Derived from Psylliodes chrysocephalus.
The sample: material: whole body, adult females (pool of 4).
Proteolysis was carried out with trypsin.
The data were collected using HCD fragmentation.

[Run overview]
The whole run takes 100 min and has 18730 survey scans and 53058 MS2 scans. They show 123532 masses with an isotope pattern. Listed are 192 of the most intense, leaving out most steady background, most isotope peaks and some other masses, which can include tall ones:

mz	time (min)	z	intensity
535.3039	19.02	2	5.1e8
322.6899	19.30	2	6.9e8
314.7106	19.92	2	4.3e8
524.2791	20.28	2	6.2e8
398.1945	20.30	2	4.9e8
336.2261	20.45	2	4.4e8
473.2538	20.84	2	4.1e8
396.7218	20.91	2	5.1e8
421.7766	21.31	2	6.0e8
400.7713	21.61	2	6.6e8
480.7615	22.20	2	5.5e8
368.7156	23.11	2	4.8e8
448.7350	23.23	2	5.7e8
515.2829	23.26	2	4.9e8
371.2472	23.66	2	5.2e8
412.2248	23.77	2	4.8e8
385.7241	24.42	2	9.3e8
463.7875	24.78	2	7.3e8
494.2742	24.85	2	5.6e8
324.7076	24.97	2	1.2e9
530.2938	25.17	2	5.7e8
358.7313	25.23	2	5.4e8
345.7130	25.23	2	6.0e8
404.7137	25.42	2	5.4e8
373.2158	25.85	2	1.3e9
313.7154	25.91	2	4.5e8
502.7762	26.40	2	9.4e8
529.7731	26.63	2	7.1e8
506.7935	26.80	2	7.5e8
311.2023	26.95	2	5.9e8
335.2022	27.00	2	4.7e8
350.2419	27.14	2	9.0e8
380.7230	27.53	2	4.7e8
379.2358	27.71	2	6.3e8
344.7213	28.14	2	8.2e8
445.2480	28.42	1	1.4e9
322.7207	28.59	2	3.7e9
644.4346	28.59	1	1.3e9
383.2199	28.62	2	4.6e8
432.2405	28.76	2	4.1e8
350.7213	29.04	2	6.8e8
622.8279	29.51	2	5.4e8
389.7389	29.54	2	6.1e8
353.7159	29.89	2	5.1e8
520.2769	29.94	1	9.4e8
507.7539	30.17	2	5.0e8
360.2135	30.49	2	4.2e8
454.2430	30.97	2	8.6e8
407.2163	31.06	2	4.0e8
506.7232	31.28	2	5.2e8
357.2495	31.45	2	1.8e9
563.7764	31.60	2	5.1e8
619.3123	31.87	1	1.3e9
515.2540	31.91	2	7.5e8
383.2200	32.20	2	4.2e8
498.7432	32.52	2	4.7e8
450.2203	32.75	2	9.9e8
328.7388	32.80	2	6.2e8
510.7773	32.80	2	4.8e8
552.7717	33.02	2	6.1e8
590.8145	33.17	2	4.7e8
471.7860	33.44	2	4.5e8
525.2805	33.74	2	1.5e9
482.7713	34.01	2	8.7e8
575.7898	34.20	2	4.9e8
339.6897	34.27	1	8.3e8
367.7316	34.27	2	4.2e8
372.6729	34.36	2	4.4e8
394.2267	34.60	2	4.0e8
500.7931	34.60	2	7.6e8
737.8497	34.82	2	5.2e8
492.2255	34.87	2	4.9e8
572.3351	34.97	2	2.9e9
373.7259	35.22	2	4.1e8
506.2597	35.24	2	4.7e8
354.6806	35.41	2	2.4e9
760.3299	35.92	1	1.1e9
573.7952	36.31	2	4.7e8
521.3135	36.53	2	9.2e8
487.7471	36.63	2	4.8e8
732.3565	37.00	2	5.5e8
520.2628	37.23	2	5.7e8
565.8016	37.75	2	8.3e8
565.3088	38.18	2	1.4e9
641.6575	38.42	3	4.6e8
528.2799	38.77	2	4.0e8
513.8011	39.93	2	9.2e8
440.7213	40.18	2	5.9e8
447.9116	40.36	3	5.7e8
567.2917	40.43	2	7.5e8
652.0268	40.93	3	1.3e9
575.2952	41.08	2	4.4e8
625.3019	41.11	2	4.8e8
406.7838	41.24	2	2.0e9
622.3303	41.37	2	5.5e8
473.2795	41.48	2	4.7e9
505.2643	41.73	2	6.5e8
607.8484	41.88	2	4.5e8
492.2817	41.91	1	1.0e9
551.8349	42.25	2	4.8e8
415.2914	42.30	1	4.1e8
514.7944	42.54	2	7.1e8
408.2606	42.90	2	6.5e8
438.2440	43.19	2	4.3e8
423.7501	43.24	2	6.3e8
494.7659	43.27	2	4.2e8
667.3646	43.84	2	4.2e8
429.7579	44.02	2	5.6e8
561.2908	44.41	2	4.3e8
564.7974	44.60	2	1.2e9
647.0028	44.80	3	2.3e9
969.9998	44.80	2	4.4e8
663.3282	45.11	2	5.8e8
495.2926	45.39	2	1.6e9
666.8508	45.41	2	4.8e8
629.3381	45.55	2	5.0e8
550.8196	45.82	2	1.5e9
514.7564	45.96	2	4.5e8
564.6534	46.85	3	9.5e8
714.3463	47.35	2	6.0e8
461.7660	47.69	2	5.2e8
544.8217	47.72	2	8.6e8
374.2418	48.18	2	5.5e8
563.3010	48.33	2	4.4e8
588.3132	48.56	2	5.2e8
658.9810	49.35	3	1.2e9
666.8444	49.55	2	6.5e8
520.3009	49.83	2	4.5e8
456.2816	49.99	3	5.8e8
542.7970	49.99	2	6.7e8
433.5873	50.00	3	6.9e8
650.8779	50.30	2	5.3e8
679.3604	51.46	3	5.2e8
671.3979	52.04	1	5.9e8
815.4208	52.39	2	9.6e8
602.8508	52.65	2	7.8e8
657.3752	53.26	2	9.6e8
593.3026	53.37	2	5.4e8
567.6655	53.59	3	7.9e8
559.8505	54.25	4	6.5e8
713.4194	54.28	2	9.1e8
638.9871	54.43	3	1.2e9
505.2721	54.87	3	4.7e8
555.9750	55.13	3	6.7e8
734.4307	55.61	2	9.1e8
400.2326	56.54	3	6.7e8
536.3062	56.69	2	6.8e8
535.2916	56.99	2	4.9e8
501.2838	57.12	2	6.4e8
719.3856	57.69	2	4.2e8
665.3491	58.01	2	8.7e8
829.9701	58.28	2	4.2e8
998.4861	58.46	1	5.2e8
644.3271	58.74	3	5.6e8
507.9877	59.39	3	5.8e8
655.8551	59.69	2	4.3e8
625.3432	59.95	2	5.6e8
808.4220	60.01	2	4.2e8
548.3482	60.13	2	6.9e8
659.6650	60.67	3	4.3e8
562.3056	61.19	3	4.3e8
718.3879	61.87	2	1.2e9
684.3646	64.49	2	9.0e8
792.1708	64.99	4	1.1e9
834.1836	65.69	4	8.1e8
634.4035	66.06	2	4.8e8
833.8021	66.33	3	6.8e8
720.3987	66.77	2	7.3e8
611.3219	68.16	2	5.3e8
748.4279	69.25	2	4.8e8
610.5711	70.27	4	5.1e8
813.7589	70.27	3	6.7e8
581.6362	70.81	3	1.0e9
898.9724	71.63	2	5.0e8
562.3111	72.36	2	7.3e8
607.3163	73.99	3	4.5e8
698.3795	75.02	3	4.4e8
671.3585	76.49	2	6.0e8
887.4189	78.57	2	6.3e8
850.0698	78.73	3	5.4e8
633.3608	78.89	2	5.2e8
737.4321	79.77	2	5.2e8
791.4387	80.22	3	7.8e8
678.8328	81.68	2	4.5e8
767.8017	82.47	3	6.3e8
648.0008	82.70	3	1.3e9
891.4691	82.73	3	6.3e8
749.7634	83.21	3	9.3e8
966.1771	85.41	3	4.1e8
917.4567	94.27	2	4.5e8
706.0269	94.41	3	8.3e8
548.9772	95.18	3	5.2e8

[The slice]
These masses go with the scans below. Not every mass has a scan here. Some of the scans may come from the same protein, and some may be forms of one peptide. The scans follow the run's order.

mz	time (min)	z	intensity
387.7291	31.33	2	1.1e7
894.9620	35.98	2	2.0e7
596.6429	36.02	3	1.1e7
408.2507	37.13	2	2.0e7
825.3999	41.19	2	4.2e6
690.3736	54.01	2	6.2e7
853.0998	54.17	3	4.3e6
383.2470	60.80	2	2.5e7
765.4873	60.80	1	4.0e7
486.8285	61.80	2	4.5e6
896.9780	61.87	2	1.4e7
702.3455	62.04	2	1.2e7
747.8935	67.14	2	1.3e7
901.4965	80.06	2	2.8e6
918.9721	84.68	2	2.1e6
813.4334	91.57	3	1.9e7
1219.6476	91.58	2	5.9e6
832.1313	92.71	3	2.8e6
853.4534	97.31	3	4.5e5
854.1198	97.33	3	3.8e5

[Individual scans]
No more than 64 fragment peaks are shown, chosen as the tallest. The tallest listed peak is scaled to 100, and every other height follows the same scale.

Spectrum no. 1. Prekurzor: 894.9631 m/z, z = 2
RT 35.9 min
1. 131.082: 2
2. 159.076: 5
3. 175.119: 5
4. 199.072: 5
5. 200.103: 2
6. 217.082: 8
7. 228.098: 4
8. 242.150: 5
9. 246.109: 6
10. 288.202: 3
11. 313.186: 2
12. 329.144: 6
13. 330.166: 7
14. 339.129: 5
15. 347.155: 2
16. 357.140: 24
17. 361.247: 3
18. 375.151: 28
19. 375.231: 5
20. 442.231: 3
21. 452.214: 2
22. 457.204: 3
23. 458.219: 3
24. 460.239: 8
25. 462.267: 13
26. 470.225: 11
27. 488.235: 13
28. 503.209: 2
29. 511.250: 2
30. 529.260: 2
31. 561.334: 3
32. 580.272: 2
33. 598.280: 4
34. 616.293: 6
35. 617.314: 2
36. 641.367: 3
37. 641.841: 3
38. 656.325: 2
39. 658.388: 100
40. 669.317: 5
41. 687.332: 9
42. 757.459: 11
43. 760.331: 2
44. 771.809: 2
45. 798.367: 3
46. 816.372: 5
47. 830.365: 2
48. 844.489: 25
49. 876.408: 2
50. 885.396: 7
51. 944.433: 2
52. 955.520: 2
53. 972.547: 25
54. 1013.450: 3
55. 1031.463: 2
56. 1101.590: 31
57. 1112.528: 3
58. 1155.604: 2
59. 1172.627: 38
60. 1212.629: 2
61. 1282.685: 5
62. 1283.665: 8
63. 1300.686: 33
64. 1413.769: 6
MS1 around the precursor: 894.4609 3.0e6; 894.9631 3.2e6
What each peak is: 175.12 is y1; 288.20 is y2; 375.23 is y3; 462.27 is y4; 561.33 is y5; 658.39 is y6; 757.46 is y7; 844.49 is y8; 972.55 is y9; 1101.59 is y10; 1172.63 is y11; 1300.69 is y12; 1413.77 is y13; 159.08 is b2; 246.11 is b3; 375.15 is b4; 488.24 is b5; 616.29 is b6; 687.33 is b7; 816.37 is b8; 944.43 is b9; 1031.46 is b10; 641.37 is y6-17; 955.52 is y9-17; 1155.60 is y11-17; 1282.69 is y12-18; 1283.67 is y12-17; 641.84 is y12-18^2+; 228.10 is b3-18; 357.14 is b4-18; 470.23 is b5-18; 598.28 is b6-18; 669.32 is b7-18; 798.37 is b8-18; 1013.45 is b10-18; 1112.53 is b11-18; 131.08 is a2; 347.16 is a4; 460.24 is a5; 199.07 is int SE-18; 200.10 is int QA; 217.08 is int SE; 242.15 is int IQ; 313.19 is int IQA; 329.14 is int QAE; 330.17 is int SEI; 442.23 is int EIQA; 457.20 is int QAEQ
Assignment: SASEIQAEQSVPVSSLR at M+1 - 99%
Protein: Cytochrome b-c1 complex subunit Rieske, mitochondrial (PSYICH_LOCUS13911, A0A9P0DAI0)

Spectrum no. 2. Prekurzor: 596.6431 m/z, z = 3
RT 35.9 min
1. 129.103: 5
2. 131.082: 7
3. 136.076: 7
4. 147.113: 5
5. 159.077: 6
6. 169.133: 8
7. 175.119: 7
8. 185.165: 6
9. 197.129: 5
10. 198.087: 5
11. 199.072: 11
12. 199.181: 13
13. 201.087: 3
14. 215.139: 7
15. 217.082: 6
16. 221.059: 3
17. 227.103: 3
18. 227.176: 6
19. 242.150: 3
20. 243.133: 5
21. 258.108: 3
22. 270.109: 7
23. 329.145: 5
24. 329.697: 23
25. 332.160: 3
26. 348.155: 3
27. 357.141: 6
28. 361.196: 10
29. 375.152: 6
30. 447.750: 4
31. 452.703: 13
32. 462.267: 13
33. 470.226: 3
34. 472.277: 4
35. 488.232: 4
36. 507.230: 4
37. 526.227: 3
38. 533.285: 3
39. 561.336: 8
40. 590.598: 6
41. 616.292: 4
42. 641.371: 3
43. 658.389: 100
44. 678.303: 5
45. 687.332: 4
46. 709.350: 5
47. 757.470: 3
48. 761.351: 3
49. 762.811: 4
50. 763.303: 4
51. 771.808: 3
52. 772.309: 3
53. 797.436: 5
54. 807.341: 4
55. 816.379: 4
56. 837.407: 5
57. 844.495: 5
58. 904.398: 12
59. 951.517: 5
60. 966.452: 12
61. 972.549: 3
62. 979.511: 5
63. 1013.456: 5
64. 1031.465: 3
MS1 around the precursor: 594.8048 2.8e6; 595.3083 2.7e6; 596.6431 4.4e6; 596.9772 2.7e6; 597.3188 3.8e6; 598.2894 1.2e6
What each peak is: 175.12 is y1; 462.27 is y4; 561.34 is y5; 658.39 is y6; 329.70 is y6^2+; 844.50 is y8; 972.55 is y9; 159.08 is b2; 375.15 is b4; 488.23 is b5; 616.29 is b6; 687.33 is b7; 816.38 is b8; 1031.47 is b10; 357.14 is b4-18; 470.23 is b5-18; 1013.46 is b10-18; 131.08 is a2; 169.13 is int VP-28; 197.13 is int VP; 199.07 is int SE-18; 201.09 is int AE; 215.14 is int EI-28; 217.08 is int SE; 242.15 is int IQ; 243.13 is int EI; 258.11 is int EQ; 329.15 is int QAE
Assignment: SASEIQAEQSVPVSSLR - 99%
Protein: Cytochrome b-c1 complex subunit Rieske, mitochondrial (PSYICH_LOCUS13911, A0A9P0DAI0)

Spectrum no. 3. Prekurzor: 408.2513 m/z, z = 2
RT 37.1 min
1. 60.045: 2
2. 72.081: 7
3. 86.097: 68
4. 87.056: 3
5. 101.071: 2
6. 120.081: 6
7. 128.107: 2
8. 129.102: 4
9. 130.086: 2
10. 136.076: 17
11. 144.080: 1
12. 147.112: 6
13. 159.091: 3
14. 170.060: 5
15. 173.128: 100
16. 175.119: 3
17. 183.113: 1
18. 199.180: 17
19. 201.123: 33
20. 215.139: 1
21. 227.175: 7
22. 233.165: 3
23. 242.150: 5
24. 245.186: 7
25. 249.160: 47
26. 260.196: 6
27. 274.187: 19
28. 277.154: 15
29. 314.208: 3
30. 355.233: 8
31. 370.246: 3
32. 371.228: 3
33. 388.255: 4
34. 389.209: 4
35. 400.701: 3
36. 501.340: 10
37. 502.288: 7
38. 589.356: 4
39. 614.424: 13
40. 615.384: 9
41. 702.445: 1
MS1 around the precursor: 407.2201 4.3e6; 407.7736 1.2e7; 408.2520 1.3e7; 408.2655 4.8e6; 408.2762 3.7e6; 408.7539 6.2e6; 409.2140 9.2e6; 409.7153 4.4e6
What each peak is: 175.12 is y1; 274.19 is y2; 389.21 is y3; 615.38 is y5; 201.12 is b2; 314.21 is b3; 183.11 is b2-18; 60.05 is a1; 173.13 is a2; 199.18 is int LI-28; 227.18 is int LI; 72.08 is immonium V; 86.10 is immonium L/I
Assignment: SLILDVR - 55% or SLVQQLK - 15%
Protein: Ig-like domain-containing protein (PSYICH_LOCUS13445, A0A9P0DAI8), if the peptide is right

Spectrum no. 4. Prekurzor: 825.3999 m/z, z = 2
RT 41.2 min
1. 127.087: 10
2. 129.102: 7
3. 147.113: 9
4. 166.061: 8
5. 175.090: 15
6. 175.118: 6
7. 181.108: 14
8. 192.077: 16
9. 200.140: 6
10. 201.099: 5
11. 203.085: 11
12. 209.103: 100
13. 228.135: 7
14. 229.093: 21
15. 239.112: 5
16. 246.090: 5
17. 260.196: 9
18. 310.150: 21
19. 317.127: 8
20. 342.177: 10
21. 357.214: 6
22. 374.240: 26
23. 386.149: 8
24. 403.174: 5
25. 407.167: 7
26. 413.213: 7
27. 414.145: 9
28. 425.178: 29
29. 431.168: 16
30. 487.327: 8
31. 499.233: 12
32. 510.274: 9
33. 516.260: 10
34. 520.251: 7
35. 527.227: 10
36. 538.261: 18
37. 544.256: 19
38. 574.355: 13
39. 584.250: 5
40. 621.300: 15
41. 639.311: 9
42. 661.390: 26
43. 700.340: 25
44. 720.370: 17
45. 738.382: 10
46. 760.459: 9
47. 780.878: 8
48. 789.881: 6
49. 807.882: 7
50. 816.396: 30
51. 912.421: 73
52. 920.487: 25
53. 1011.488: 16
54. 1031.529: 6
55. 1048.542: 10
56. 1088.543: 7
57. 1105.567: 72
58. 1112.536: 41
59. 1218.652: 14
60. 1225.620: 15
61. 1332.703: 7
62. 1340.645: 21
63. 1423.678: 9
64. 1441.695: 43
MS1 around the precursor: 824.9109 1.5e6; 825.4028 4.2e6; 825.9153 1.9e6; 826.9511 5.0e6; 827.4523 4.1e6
What each peak is: 175.12 is y1; 700.34 is y5; 912.42 is y7; 1011.49 is y8; 1112.54 is y9; 1225.62 is y10; 1340.65 is y11; 1441.70 is y12; 789.88 is y13^2+; 209.10 is b2; 310.15 is b3; 425.18 is b4; 538.26 is b5; 639.31 is b6; 738.38 is b7; 1423.68 is y12-18; 780.88 is y13-18^2+; 407.17 is b4-18; 520.25 is b5-18; 621.30 is b6-18; 720.37 is b7-18; 181.11 is a2; 816.40 is precursor-18^2+; 239.11 is int HT
Assignment: AHTDITVPDFTNYR - 99%
Protein: Cytochrome b-c1 complex subunit Rieske, mitochondrial (PSYICH_LOCUS13911, A0A9P0DAI0)

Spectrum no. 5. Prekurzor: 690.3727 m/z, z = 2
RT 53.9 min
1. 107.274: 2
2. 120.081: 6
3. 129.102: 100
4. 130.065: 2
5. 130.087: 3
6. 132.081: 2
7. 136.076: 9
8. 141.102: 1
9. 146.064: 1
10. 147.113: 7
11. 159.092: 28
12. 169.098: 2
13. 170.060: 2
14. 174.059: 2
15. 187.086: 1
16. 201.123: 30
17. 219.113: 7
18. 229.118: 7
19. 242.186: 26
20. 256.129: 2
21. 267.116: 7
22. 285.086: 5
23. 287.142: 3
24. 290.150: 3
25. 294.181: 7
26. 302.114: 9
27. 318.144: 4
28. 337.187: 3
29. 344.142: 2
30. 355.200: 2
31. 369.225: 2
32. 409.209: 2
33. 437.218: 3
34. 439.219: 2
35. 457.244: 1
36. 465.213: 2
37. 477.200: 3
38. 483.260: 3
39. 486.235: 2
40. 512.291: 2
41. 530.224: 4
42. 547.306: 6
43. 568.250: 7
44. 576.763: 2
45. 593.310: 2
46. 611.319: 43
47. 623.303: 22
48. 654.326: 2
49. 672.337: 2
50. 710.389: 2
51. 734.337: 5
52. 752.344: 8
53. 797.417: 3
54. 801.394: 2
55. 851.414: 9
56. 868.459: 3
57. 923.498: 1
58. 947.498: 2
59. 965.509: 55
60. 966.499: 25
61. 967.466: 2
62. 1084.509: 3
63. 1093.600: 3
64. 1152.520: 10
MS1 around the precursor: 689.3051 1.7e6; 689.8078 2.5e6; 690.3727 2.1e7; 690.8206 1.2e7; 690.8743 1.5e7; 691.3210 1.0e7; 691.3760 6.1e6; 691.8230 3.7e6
What each peak is: 147.11 is y1; 294.18 is y2; 457.24 is y3; 611.32 is y5; 710.39 is y6; 797.42 is y7; 868.46 is y8; 965.51 is y9; 483.26 is y9^2+; 1093.60 is y10; 547.31 is y10^2+; 174.06 is b1; 287.14 is b2; 512.29 is b4; 923.50 is b9; 129.10 is y1-18; 130.09 is y1-17; 947.50 is y9-18; 146.06 is a1; 256.13 is int PAS; 318.14 is int PGY; 355.20 is int PASV; 465.21 is int PGYF; 120.08 is immonium F; 136.08 is immonium Y
Assignment: (ac)-MLKPASVPGYFK - 99%
Protein: Cytochrome b-c1 complex subunit Rieske, mitochondrial (PSYICH_LOCUS13911, A0A9P0DAI0)
Likely co-fragmented peptide: DIWDVEPSYEK (2+), giving 229.12 is b2; 439.22 is y3; 530.22 is b4; 623.30 is y5; 752.34 is y6; 851.41 is y7; 1152.52 is y9

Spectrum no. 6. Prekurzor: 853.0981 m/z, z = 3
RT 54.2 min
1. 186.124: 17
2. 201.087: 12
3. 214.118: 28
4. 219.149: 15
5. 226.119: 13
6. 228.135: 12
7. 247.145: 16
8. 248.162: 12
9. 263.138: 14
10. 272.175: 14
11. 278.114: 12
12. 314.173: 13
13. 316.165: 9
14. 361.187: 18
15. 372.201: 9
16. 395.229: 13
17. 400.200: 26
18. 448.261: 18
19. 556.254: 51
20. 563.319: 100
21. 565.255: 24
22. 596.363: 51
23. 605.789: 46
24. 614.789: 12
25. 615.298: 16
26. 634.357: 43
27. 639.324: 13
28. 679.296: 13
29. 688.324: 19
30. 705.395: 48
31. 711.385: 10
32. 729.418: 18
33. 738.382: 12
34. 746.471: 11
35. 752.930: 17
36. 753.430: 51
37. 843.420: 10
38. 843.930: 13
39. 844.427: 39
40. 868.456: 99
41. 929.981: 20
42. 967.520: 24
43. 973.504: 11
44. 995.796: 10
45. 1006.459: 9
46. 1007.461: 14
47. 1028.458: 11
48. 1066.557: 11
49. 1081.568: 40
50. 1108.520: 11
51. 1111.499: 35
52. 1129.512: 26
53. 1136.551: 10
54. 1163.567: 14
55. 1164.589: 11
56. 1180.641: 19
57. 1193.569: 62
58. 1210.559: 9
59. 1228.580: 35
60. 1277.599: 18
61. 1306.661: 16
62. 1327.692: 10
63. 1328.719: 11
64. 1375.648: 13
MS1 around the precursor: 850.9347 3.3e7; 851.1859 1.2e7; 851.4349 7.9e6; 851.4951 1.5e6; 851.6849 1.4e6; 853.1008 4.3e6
What each peak is: 248.16 is y2; 395.23 is y3; 563.32 is y5; 634.36 is y6; 705.40 is y7; 868.46 is y8; 967.52 is y9; 1081.57 is y10; 1180.64 is y11; 1327.69 is y12; 1028.46 is b11; 1129.51 is b12; 565.26 is b12^2+; 1228.58 is b13; 614.79 is b13^2+; 1375.65 is b14; 688.32 is b14^2+; 844.43 is b17^2+; 448.26 is y4-18; 1111.50 is b12-18; 556.25 is b12-18^2+; 1210.56 is b13-18; 605.79 is b13-18^2+; 186.12 is int GK; 214.12 is int VN; 219.15 is int VF-28; 247.15 is int VF; 263.14 is int VY; 316.17 is int PAF; 361.19 is int FVN
Assignment: AVNEGGKGEDATVFVNVYAAPAFTK at M+2 - 99%
Protein: Ig-like domain-containing protein (PSYICH_LOCUS13445, A0A9P0DAI8)

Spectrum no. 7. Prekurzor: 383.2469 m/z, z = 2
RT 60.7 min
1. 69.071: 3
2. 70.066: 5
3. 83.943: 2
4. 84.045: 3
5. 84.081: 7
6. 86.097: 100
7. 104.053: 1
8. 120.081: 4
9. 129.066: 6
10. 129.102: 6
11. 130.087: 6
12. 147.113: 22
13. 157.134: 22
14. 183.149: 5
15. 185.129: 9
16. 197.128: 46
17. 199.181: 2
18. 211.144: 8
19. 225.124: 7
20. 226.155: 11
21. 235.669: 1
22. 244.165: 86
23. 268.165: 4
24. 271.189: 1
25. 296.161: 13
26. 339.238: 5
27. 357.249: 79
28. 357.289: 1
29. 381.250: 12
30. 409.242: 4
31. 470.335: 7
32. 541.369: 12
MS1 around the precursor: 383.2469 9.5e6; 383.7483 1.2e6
What each peak is: 147.11 is y1; 244.17 is y2; 357.25 is y3; 470.34 is y4; 235.67 is y4^2+; 541.37 is y5; 271.19 is y5^2+; 225.12 is b2; 296.16 is b3; 409.24 is b4; 129.10 is y1-18; 130.09 is y1-17; 226.16 is y2-18; 339.24 is y3-18; 84.05 is a1; 197.13 is a2; 268.17 is a3; 381.25 is a4; 157.13 is int IA-28; 183.15 is int LP-28; 185.13 is int IA; 211.14 is int LP; 70.07 is immonium P; 84.08 is immonium K-17; 86.10 is immonium L/I
Assignment: (pyro)-QIAILPK - 98%
Protein: Cytochrome b-c1 complex subunit Rieske, mitochondrial (PSYICH_LOCUS13911, A0A9P0DAI0)

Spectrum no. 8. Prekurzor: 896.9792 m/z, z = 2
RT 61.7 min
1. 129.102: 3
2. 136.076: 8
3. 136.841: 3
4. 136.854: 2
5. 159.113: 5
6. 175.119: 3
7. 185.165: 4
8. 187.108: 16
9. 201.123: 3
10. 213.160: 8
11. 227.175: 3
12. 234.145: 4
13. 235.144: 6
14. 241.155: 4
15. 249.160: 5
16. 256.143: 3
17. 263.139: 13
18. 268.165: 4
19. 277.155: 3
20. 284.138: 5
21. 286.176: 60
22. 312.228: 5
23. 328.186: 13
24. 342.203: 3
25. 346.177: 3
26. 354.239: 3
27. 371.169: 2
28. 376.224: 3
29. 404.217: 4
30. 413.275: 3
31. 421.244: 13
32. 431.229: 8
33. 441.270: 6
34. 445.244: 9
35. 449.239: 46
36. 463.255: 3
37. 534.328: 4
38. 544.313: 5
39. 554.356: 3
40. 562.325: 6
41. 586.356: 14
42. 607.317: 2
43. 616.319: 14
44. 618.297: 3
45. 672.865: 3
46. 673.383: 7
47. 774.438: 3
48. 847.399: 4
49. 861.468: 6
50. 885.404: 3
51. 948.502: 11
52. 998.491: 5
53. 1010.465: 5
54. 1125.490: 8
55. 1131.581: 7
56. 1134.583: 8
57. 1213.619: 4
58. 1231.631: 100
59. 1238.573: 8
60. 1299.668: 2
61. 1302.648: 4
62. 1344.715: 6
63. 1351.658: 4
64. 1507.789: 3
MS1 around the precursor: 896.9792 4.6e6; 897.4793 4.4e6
What each peak is: 234.15 is y2; 586.36 is y6; 673.38 is y7; 774.44 is y8; 861.47 is y9; 948.50 is y10; 1134.58 is y11; 1231.63 is y12; 616.32 is y12^2+; 1344.72 is y13; 672.87 is y13^2+; 1507.79 is y14; 187.11 is b2; 286.18 is b3; 449.24 is b4; 562.33 is b5; 129.10 is y1-18; 1213.62 is y12-18; 607.32 is y12-18^2+; 268.17 is b3-18; 431.23 is b4-18; 544.31 is b5-18; 159.11 is a2; 421.24 is a4; 534.33 is a5; 201.12 is int LS; 235.14 is int VY-28; 249.16 is int YI-28; 256.14 is int PW-28; 263.14 is int VY; 277.16 is int YI; 284.14 is int PW; 371.17 is int PWS; 376.22 is int VYI; 136.08 is immonium Y
Assignment: SVVYIPWSSTSPAALSK - 99%
Protein: Cytochrome b-c1 complex subunit Rieske, mitochondrial (PSYICH_LOCUS13911, A0A9P0DAI0)

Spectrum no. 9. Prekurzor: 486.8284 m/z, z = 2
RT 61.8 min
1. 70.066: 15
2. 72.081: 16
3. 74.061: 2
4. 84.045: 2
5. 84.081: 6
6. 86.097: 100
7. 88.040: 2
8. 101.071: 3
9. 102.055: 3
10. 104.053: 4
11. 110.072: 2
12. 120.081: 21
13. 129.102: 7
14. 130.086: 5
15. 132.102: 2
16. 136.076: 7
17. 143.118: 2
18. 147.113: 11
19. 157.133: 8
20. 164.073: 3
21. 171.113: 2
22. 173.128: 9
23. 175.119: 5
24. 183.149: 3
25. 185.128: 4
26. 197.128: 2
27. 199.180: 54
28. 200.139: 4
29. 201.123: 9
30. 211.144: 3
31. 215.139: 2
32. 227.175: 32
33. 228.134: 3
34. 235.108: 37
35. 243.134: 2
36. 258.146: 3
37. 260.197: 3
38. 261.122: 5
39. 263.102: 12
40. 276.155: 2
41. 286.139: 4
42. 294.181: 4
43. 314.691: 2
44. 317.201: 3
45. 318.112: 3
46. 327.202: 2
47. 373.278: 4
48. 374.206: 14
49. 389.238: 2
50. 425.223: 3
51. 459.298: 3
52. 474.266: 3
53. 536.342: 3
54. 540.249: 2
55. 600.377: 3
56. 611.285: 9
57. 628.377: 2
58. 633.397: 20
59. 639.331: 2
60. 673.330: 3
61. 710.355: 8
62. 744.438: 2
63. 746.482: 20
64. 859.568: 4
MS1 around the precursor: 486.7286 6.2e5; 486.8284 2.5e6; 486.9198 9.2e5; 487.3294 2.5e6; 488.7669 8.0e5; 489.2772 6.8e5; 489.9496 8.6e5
What each peak is: 147.11 is y1; 260.20 is y2; 373.28 is y3; 536.34 is y4; 633.40 is y5; 317.20 is y5^2+; 746.48 is y6; 859.57 is y7; 227.18 is b2; 600.38 is b5; 129.10 is y1-18; 130.09 is y1-17; 199.18 is a2; 183.15 is int LP-28; 211.14 is int LP; 261.12 is int PY; 374.21 is int LPY; 70.07 is immonium P; 84.08 is immonium K-17; 86.10 is immonium L/I; 136.08 is immonium Y
Assignment: IILPYLLK - 99%
Protein: 1-phosphatidylinositol 4-kinase (PSYICH_LOCUS5099, A0A9P0CQT1)
Likely co-fragmented peptide: DFVADMFK (2+), giving 263.10 is b2; 294.18 is y2; 425.22 is y3; 540.25 is y4; 611.29 is y5; 710.36 is y6

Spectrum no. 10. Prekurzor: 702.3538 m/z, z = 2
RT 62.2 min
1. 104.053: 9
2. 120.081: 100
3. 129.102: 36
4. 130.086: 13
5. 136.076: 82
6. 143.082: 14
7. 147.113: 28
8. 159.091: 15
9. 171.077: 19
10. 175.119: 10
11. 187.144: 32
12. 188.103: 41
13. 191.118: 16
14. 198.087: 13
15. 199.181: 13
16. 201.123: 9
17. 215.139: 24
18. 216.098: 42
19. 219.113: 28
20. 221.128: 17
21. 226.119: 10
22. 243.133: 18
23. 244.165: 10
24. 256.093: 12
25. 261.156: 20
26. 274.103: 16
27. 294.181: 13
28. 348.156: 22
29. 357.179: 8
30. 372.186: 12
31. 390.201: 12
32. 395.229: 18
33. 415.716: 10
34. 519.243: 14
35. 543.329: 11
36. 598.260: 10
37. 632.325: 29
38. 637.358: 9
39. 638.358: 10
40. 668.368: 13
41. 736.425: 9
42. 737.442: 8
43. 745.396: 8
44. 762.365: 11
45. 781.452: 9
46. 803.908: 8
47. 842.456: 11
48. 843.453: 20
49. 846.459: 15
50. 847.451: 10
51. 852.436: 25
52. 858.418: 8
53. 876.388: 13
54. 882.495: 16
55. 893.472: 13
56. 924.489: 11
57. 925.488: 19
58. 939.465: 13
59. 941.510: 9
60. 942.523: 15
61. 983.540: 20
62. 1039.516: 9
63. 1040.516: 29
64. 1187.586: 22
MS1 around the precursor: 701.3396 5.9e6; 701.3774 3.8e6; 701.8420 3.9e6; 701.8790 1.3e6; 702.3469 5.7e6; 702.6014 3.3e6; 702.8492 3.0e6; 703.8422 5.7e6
What each peak is: 147.11 is y1; 294.18 is y2; 781.45 is y7; 882.50 is y8; 983.54 is y9; 274.10 is b3; 129.10 is y1-18; 130.09 is y1-17; 256.09 is b3-18; 120.08 is immonium F
Assignment: DGTFTTISSLSFK - 95%
Protein: Ig-like domain-containing protein (PSYICH_LOCUS13445, A0A9P0DAI8)
Likely co-fragmented peptide: NTFDGMVEITFK (2+), giving 216.10 is b2; 395.23 is y3; 637.36 is y5; 736.43 is y6; 924.49 is y8; 1039.52 is y9

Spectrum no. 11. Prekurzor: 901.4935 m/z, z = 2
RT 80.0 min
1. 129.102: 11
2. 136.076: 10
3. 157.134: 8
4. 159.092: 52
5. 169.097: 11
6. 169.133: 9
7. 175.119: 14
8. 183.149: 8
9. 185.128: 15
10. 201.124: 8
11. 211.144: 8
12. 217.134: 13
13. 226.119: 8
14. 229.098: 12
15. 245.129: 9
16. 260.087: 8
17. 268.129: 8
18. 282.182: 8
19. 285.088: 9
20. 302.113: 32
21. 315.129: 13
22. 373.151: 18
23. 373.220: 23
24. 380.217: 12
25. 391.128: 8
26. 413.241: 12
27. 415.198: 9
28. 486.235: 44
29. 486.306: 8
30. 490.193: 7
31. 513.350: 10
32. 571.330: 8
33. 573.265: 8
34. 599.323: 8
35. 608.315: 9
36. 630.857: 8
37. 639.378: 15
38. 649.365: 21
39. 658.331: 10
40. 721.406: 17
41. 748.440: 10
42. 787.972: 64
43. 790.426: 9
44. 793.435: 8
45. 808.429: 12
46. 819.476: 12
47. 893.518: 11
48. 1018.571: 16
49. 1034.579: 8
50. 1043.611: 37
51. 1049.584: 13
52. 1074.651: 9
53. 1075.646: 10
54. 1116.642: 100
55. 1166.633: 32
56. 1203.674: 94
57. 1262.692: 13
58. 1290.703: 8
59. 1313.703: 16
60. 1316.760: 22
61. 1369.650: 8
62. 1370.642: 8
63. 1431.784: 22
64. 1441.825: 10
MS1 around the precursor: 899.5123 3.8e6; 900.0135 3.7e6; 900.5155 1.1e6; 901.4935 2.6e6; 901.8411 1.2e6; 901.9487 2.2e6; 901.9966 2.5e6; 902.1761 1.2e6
What each peak is: 175.12 is y1; 373.22 is y3; 486.31 is y4; 649.37 is y5; 748.44 is y6; 819.48 is y7; 1116.64 is y10; 1203.67 is y11; 1316.76 is y12; 1431.78 is y13; 185.13 is b2; 486.24 is b4; 599.32 is b5; 157.13 is a2; 183.15 is int LP-28; 201.12 is int IS; 211.14 is int LP; 302.11 is int WD; 373.15 is int AWD; 415.20 is int WDI; 136.08 is immonium Y; 159.09 is immonium W
Assignment: LAWDISPSLAVYLPTR - 99%
Protein: 1-phosphatidylinositol 4-kinase (PSYICH_LOCUS5099, A0A9P0CQT1)
Likely co-fragmented peptide: THQQLLSPLPFPTSLPLLAASVASSK (3+), giving 608.32 is b5; 808.43 is b7; 1018.57 is b9; 1043.61 is y11; 1262.69 is b11; 1441.83 is y15

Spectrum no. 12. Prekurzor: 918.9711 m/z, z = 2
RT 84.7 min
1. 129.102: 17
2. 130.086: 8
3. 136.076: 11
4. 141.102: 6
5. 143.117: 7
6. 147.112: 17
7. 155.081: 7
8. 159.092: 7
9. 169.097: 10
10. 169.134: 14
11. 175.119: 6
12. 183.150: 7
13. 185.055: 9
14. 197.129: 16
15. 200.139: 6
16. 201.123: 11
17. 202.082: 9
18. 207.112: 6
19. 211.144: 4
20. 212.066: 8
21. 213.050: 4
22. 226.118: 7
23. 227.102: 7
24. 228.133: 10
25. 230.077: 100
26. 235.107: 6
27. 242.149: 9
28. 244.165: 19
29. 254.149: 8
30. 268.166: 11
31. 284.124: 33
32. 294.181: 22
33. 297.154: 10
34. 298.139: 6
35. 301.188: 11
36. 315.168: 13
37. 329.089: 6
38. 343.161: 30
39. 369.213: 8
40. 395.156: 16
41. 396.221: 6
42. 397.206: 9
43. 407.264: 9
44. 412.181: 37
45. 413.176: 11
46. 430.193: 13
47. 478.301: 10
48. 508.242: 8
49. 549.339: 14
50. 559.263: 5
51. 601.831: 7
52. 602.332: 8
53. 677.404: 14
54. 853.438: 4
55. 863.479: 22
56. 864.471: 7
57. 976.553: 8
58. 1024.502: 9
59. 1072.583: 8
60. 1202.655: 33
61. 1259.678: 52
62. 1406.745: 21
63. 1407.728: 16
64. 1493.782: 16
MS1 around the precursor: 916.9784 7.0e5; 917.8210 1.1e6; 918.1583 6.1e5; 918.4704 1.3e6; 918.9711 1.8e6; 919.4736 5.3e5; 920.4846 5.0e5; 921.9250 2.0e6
What each peak is: 147.11 is y1; 294.18 is y2; 407.26 is y3; 478.30 is y4; 549.34 is y5; 677.40 is y6; 863.48 is y7; 976.55 is y8; 1202.66 is y10; 601.83 is y10^2+; 1259.68 is y11; 1406.75 is y12; 1493.78 is y13; 230.08 is b2; 343.16 is b3; 430.19 is b4; 129.10 is y1-18; 130.09 is y1-17; 212.07 is b2-18; 213.05 is b2-17; 412.18 is b4-18; 202.08 is a2; 315.17 is a3; 155.08 is int GP; 200.14 is int NL-28; 201.12 is int LS; 207.11 is int SF-28; 227.10 is int PE; 228.13 is int NL; 235.11 is int SF; 284.12 is int GPE; 397.21 is int GPEL; 159.09 is immonium W; 602.33 is y10^2+ isotope
Assignment: DNLSFGPELWQAAIFK at M+1 - 99%
Protein: 1-phosphatidylinositol 4-kinase (PSYICH_LOCUS5099, A0A9P0CQT1)

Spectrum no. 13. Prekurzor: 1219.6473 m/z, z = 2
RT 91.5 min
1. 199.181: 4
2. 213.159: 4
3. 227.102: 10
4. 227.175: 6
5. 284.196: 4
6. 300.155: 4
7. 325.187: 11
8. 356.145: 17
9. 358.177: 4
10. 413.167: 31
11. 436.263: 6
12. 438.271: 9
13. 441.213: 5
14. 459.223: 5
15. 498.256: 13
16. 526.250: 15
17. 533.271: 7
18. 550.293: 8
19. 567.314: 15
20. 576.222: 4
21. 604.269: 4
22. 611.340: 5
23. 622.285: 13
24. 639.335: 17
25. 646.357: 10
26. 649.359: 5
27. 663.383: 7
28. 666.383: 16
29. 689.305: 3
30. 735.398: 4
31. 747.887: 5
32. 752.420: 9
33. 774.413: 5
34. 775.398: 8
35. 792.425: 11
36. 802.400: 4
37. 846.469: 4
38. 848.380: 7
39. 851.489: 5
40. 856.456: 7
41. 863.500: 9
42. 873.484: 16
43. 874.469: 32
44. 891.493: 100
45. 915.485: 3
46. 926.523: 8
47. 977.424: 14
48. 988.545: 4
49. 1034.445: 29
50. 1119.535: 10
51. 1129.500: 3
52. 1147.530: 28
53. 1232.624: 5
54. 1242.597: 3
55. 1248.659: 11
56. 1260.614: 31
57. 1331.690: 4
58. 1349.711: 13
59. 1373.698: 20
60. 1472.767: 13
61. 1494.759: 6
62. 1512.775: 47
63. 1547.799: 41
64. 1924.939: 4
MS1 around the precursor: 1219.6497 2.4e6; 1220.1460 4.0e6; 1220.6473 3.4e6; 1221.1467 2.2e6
What each peak is: 926.52 is y9; 1547.80 is y14; 550.29 is b6; 663.38 is b7; 792.43 is b8; 891.49 is b9; 988.55 is b10; 1248.66 is b12; 1349.71 is b13; 1512.78 is b14; 1924.94 is b18; 533.27 is b6-17; 646.36 is b7-17; 774.41 is b8-18; 775.40 is b8-17; 873.48 is b9-18; 874.47 is b9-17; 1331.69 is b13-18; 1494.76 is b14-18; 863.50 is a9; 199.18 is int LL-28; 213.16 is int IV; 227.10 is int PE; 227.18 is int LL; 284.20 is int GLL; 300.16 is int EGL; 325.19 is int PLN; 356.15 is int PEE; 358.18 is int PPY; 413.17 is int PEEG; 438.27 is int PLNL; 459.22 is int PPYT; 526.25 is int PEEGL; 567.31 is int PLNLE; 622.29 is int PPYTY; 639.34 is int PEEGLL; 666.38 is int PLNLEV
Assignment: GPAPLNLEVPPYTYPEEGLLIVG - 90%
Protein: Cytochrome b-c1 complex subunit Rieske, mitochondrial (PSYICH_LOCUS13911, A0A9P0DAI0)

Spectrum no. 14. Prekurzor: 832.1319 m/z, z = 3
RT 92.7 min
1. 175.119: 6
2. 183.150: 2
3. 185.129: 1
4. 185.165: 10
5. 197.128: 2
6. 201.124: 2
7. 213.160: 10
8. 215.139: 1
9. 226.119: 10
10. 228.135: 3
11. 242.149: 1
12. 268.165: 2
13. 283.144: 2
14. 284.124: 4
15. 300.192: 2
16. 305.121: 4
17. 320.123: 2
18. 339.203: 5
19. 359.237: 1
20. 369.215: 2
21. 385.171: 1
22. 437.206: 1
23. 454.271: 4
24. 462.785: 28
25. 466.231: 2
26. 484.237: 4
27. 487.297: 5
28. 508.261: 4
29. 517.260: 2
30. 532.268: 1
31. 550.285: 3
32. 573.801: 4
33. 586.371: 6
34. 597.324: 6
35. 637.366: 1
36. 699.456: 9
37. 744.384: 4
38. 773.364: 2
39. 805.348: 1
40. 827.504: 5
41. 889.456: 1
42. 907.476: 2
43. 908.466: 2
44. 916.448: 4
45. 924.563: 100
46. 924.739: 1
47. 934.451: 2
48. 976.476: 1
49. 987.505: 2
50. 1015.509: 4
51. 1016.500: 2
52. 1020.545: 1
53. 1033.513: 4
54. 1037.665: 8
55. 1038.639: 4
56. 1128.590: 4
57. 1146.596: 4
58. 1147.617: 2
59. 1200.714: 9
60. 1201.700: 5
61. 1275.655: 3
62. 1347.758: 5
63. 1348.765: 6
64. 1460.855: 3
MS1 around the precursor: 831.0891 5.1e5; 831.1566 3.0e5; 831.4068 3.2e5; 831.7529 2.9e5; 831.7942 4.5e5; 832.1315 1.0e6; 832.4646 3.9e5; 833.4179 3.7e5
What each peak is: 175.12 is y1; 359.24 is y3; 487.30 is y4; 586.37 is y5; 699.46 is y6; 827.50 is y7; 924.56 is y8; 462.79 is y8^2+; 1037.67 is y9; 1200.71 is y10; 1347.76 is y11; 1460.86 is y12; 213.16 is b2; 300.19 is b3; 550.29 is b5; 934.45 is b9; 1033.51 is b10; 1146.60 is b11; 454.27 is y8-17^2+; 369.22 is b4-18; 532.27 is b5-18; 916.45 is b9-18; 1015.51 is b10-18; 1128.59 is b11-18; 1275.66 is b12-18; 185.17 is a2; 185.13 is int AL; 201.12 is int LS; 226.12 is int PQ; 228.14 is int VQ; 242.15 is int QL; 284.12 is int PAD; 339.20 is int IPQ; 385.17 is int PADT; 484.24 is int PADTV; 597.32 is int PADTVL; 637.37 is int PQLVQA; 1348.77 is y11 isotope
Assignment: VLSSYPADTVLFYIPQLVQALR at M+1 - 99%
Protein: 1-phosphatidylinositol 4-kinase (PSYICH_LOCUS5099, A0A9P0CQT1)

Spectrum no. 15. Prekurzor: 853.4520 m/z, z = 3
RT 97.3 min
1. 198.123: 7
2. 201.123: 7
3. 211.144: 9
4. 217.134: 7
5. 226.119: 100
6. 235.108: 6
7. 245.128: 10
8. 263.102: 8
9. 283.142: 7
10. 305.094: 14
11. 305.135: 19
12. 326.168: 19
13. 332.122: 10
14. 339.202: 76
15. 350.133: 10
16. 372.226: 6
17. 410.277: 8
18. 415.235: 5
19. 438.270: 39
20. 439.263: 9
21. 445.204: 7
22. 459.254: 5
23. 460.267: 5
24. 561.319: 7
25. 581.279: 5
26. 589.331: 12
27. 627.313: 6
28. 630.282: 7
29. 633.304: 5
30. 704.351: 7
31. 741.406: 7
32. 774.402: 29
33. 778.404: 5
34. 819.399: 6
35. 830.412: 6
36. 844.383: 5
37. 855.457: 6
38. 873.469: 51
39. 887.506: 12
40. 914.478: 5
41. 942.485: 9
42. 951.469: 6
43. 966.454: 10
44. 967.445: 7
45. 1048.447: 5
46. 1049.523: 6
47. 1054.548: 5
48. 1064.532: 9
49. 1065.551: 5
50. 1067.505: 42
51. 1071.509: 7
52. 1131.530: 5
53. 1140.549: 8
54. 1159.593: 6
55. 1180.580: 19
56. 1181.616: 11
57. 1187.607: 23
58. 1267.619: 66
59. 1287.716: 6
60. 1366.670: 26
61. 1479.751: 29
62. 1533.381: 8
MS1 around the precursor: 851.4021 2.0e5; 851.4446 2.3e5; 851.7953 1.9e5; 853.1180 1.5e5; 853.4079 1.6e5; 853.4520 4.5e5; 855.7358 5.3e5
What each peak is: 372.23 is y4; 459.25 is y5; 774.40 is y8; 873.47 is y9; 1187.61 is y12; 326.17 is b3; 439.26 is b4; 942.49 is b8; 201.12 is y2-17; 855.46 is y9-18; 1140.55 is b10-18
Assignment: DPIIFENLESLVNSIVSDLSGPAK at M+1 - 90%
Protein: 1-phosphatidylinositol 4-kinase (PSYICH_LOCUS5099, A0A9P0CQT1)

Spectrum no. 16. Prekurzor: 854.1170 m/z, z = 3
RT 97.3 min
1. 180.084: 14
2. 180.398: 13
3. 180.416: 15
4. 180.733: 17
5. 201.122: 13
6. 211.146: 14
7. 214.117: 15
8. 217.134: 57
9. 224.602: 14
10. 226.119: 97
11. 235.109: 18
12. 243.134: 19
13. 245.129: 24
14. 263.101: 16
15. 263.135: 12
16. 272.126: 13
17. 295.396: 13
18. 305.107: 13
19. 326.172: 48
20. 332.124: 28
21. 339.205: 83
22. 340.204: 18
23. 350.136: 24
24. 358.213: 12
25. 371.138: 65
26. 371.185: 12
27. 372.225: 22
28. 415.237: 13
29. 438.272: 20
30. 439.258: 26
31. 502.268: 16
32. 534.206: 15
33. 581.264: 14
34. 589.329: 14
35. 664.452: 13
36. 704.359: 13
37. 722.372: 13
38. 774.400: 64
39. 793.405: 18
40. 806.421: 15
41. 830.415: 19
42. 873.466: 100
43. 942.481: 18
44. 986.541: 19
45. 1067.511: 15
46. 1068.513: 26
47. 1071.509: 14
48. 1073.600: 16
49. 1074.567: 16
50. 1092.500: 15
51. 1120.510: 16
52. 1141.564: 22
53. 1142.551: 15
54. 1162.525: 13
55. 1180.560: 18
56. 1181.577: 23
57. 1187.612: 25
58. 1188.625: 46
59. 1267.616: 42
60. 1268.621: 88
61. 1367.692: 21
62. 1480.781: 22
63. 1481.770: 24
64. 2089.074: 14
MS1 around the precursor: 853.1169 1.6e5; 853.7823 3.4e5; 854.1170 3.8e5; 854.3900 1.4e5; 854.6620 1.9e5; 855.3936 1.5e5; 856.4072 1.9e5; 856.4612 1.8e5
What each peak is: 372.23 is y4; 774.40 is y8; 873.47 is y9; 986.54 is y10; 1073.60 is y11; 1188.63 is y12; 326.17 is b3; 439.26 is b4; 942.48 is b8; 201.12 is y2-17; 226.12 is int GPA
Assignment: DPIIFENLESLVN(deam)SIVSDLSGPAK at M+2 - 80% or DPIIFENLESLVNSIVSDLSGPAK at M+3 - 5%
Protein: 1-phosphatidylinositol 4-kinase (PSYICH_LOCUS5099, A0A9P0CQT1)

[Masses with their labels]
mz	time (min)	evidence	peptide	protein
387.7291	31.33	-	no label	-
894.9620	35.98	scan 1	SASEIQAEQSVPVSSLR at M+1	Cytochrome b-c1 complex subunit Rieske, mitochondrial (A0A9P0DAI0)
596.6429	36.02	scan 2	SASEIQAEQSVPVSSLR	Cytochrome b-c1 complex subunit Rieske, mitochondrial (A0A9P0DAI0)
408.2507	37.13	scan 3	SLILDVR (uncertain)	Ig-like domain-containing protein (A0A9P0DAI8), if the peptide is right
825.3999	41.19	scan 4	AHTDITVPDFTNYR	Cytochrome b-c1 complex subunit Rieske, mitochondrial (A0A9P0DAI0)
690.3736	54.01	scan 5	(ac)-MLKPASVPGYFK	Cytochrome b-c1 complex subunit Rieske, mitochondrial (A0A9P0DAI0)
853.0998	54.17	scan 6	AVNEGGKGEDATVFVNVYAAPAFTK at M+2	Ig-like domain-containing protein (A0A9P0DAI8)
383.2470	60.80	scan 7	(pyro)-QIAILPK	Cytochrome b-c1 complex subunit Rieske, mitochondrial (A0A9P0DAI0)
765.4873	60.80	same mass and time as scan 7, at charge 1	(pyro)-QIAILPK	Cytochrome b-c1 complex subunit Rieske, mitochondrial (A0A9P0DAI0)
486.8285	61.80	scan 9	IILPYLLK	1-phosphatidylinositol 4-kinase (A0A9P0CQT1)
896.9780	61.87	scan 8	SVVYIPWSSTSPAALSK	Cytochrome b-c1 complex subunit Rieske, mitochondrial (A0A9P0DAI0)
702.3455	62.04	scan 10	DGTFTTISSLSFK	Ig-like domain-containing protein (A0A9P0DAI8)
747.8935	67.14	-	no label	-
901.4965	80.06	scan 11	LAWDISPSLAVYLPTR	1-phosphatidylinositol 4-kinase (A0A9P0CQT1)
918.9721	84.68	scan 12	DNLSFGPELWQAAIFK at M+1	1-phosphatidylinositol 4-kinase (A0A9P0CQT1)
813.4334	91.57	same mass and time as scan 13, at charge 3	GPAPLNLEVPPYTYPEEGLLIVG	Cytochrome b-c1 complex subunit Rieske, mitochondrial (A0A9P0DAI0)
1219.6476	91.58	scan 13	GPAPLNLEVPPYTYPEEGLLIVG	Cytochrome b-c1 complex subunit Rieske, mitochondrial (A0A9P0DAI0)
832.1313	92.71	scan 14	VLSSYPADTVLFYIPQLVQALR at M+1	1-phosphatidylinositol 4-kinase (A0A9P0CQT1)
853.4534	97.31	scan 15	DPIIFENLESLVNSIVSDLSGPAK at M+1	1-phosphatidylinositol 4-kinase (A0A9P0CQT1)
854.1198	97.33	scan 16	DPIIFENLESLVN(deam)SIVSDLSGPAK at M+2 (uncertain)	1-phosphatidylinositol 4-kinase (A0A9P0CQT1)

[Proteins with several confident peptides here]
- Scans 1, 2, 4, 5, 7, 8 and 13: 6 peptides of Cytochrome b-c1 complex subunit Rieske, mitochondrial (PSYICH_LOCUS13911, A0A9P0DAI0). These scans cover residues 1-12, 27-33, 35-51, 73-86, 174-190 and 246-268 of its 268 residues.
- Scans 6 and 10: 2 peptides of Ig-like domain-containing protein (PSYICH_LOCUS13445, A0A9P0DAI8). These scans cover residues 67-79 and 406-430 of its 947 residues. Scan 3 may belong here too.
- Scans 9, 11, 12, 14, 15 and 16: 5 peptides of 1-phosphatidylinositol 4-kinase (PSYICH_LOCUS5099, A0A9P0CQT1). These scans cover residues 74-81, 1523-1538, 1618-1639, 1682-1705 and 1808-1823 of its 2075 residues.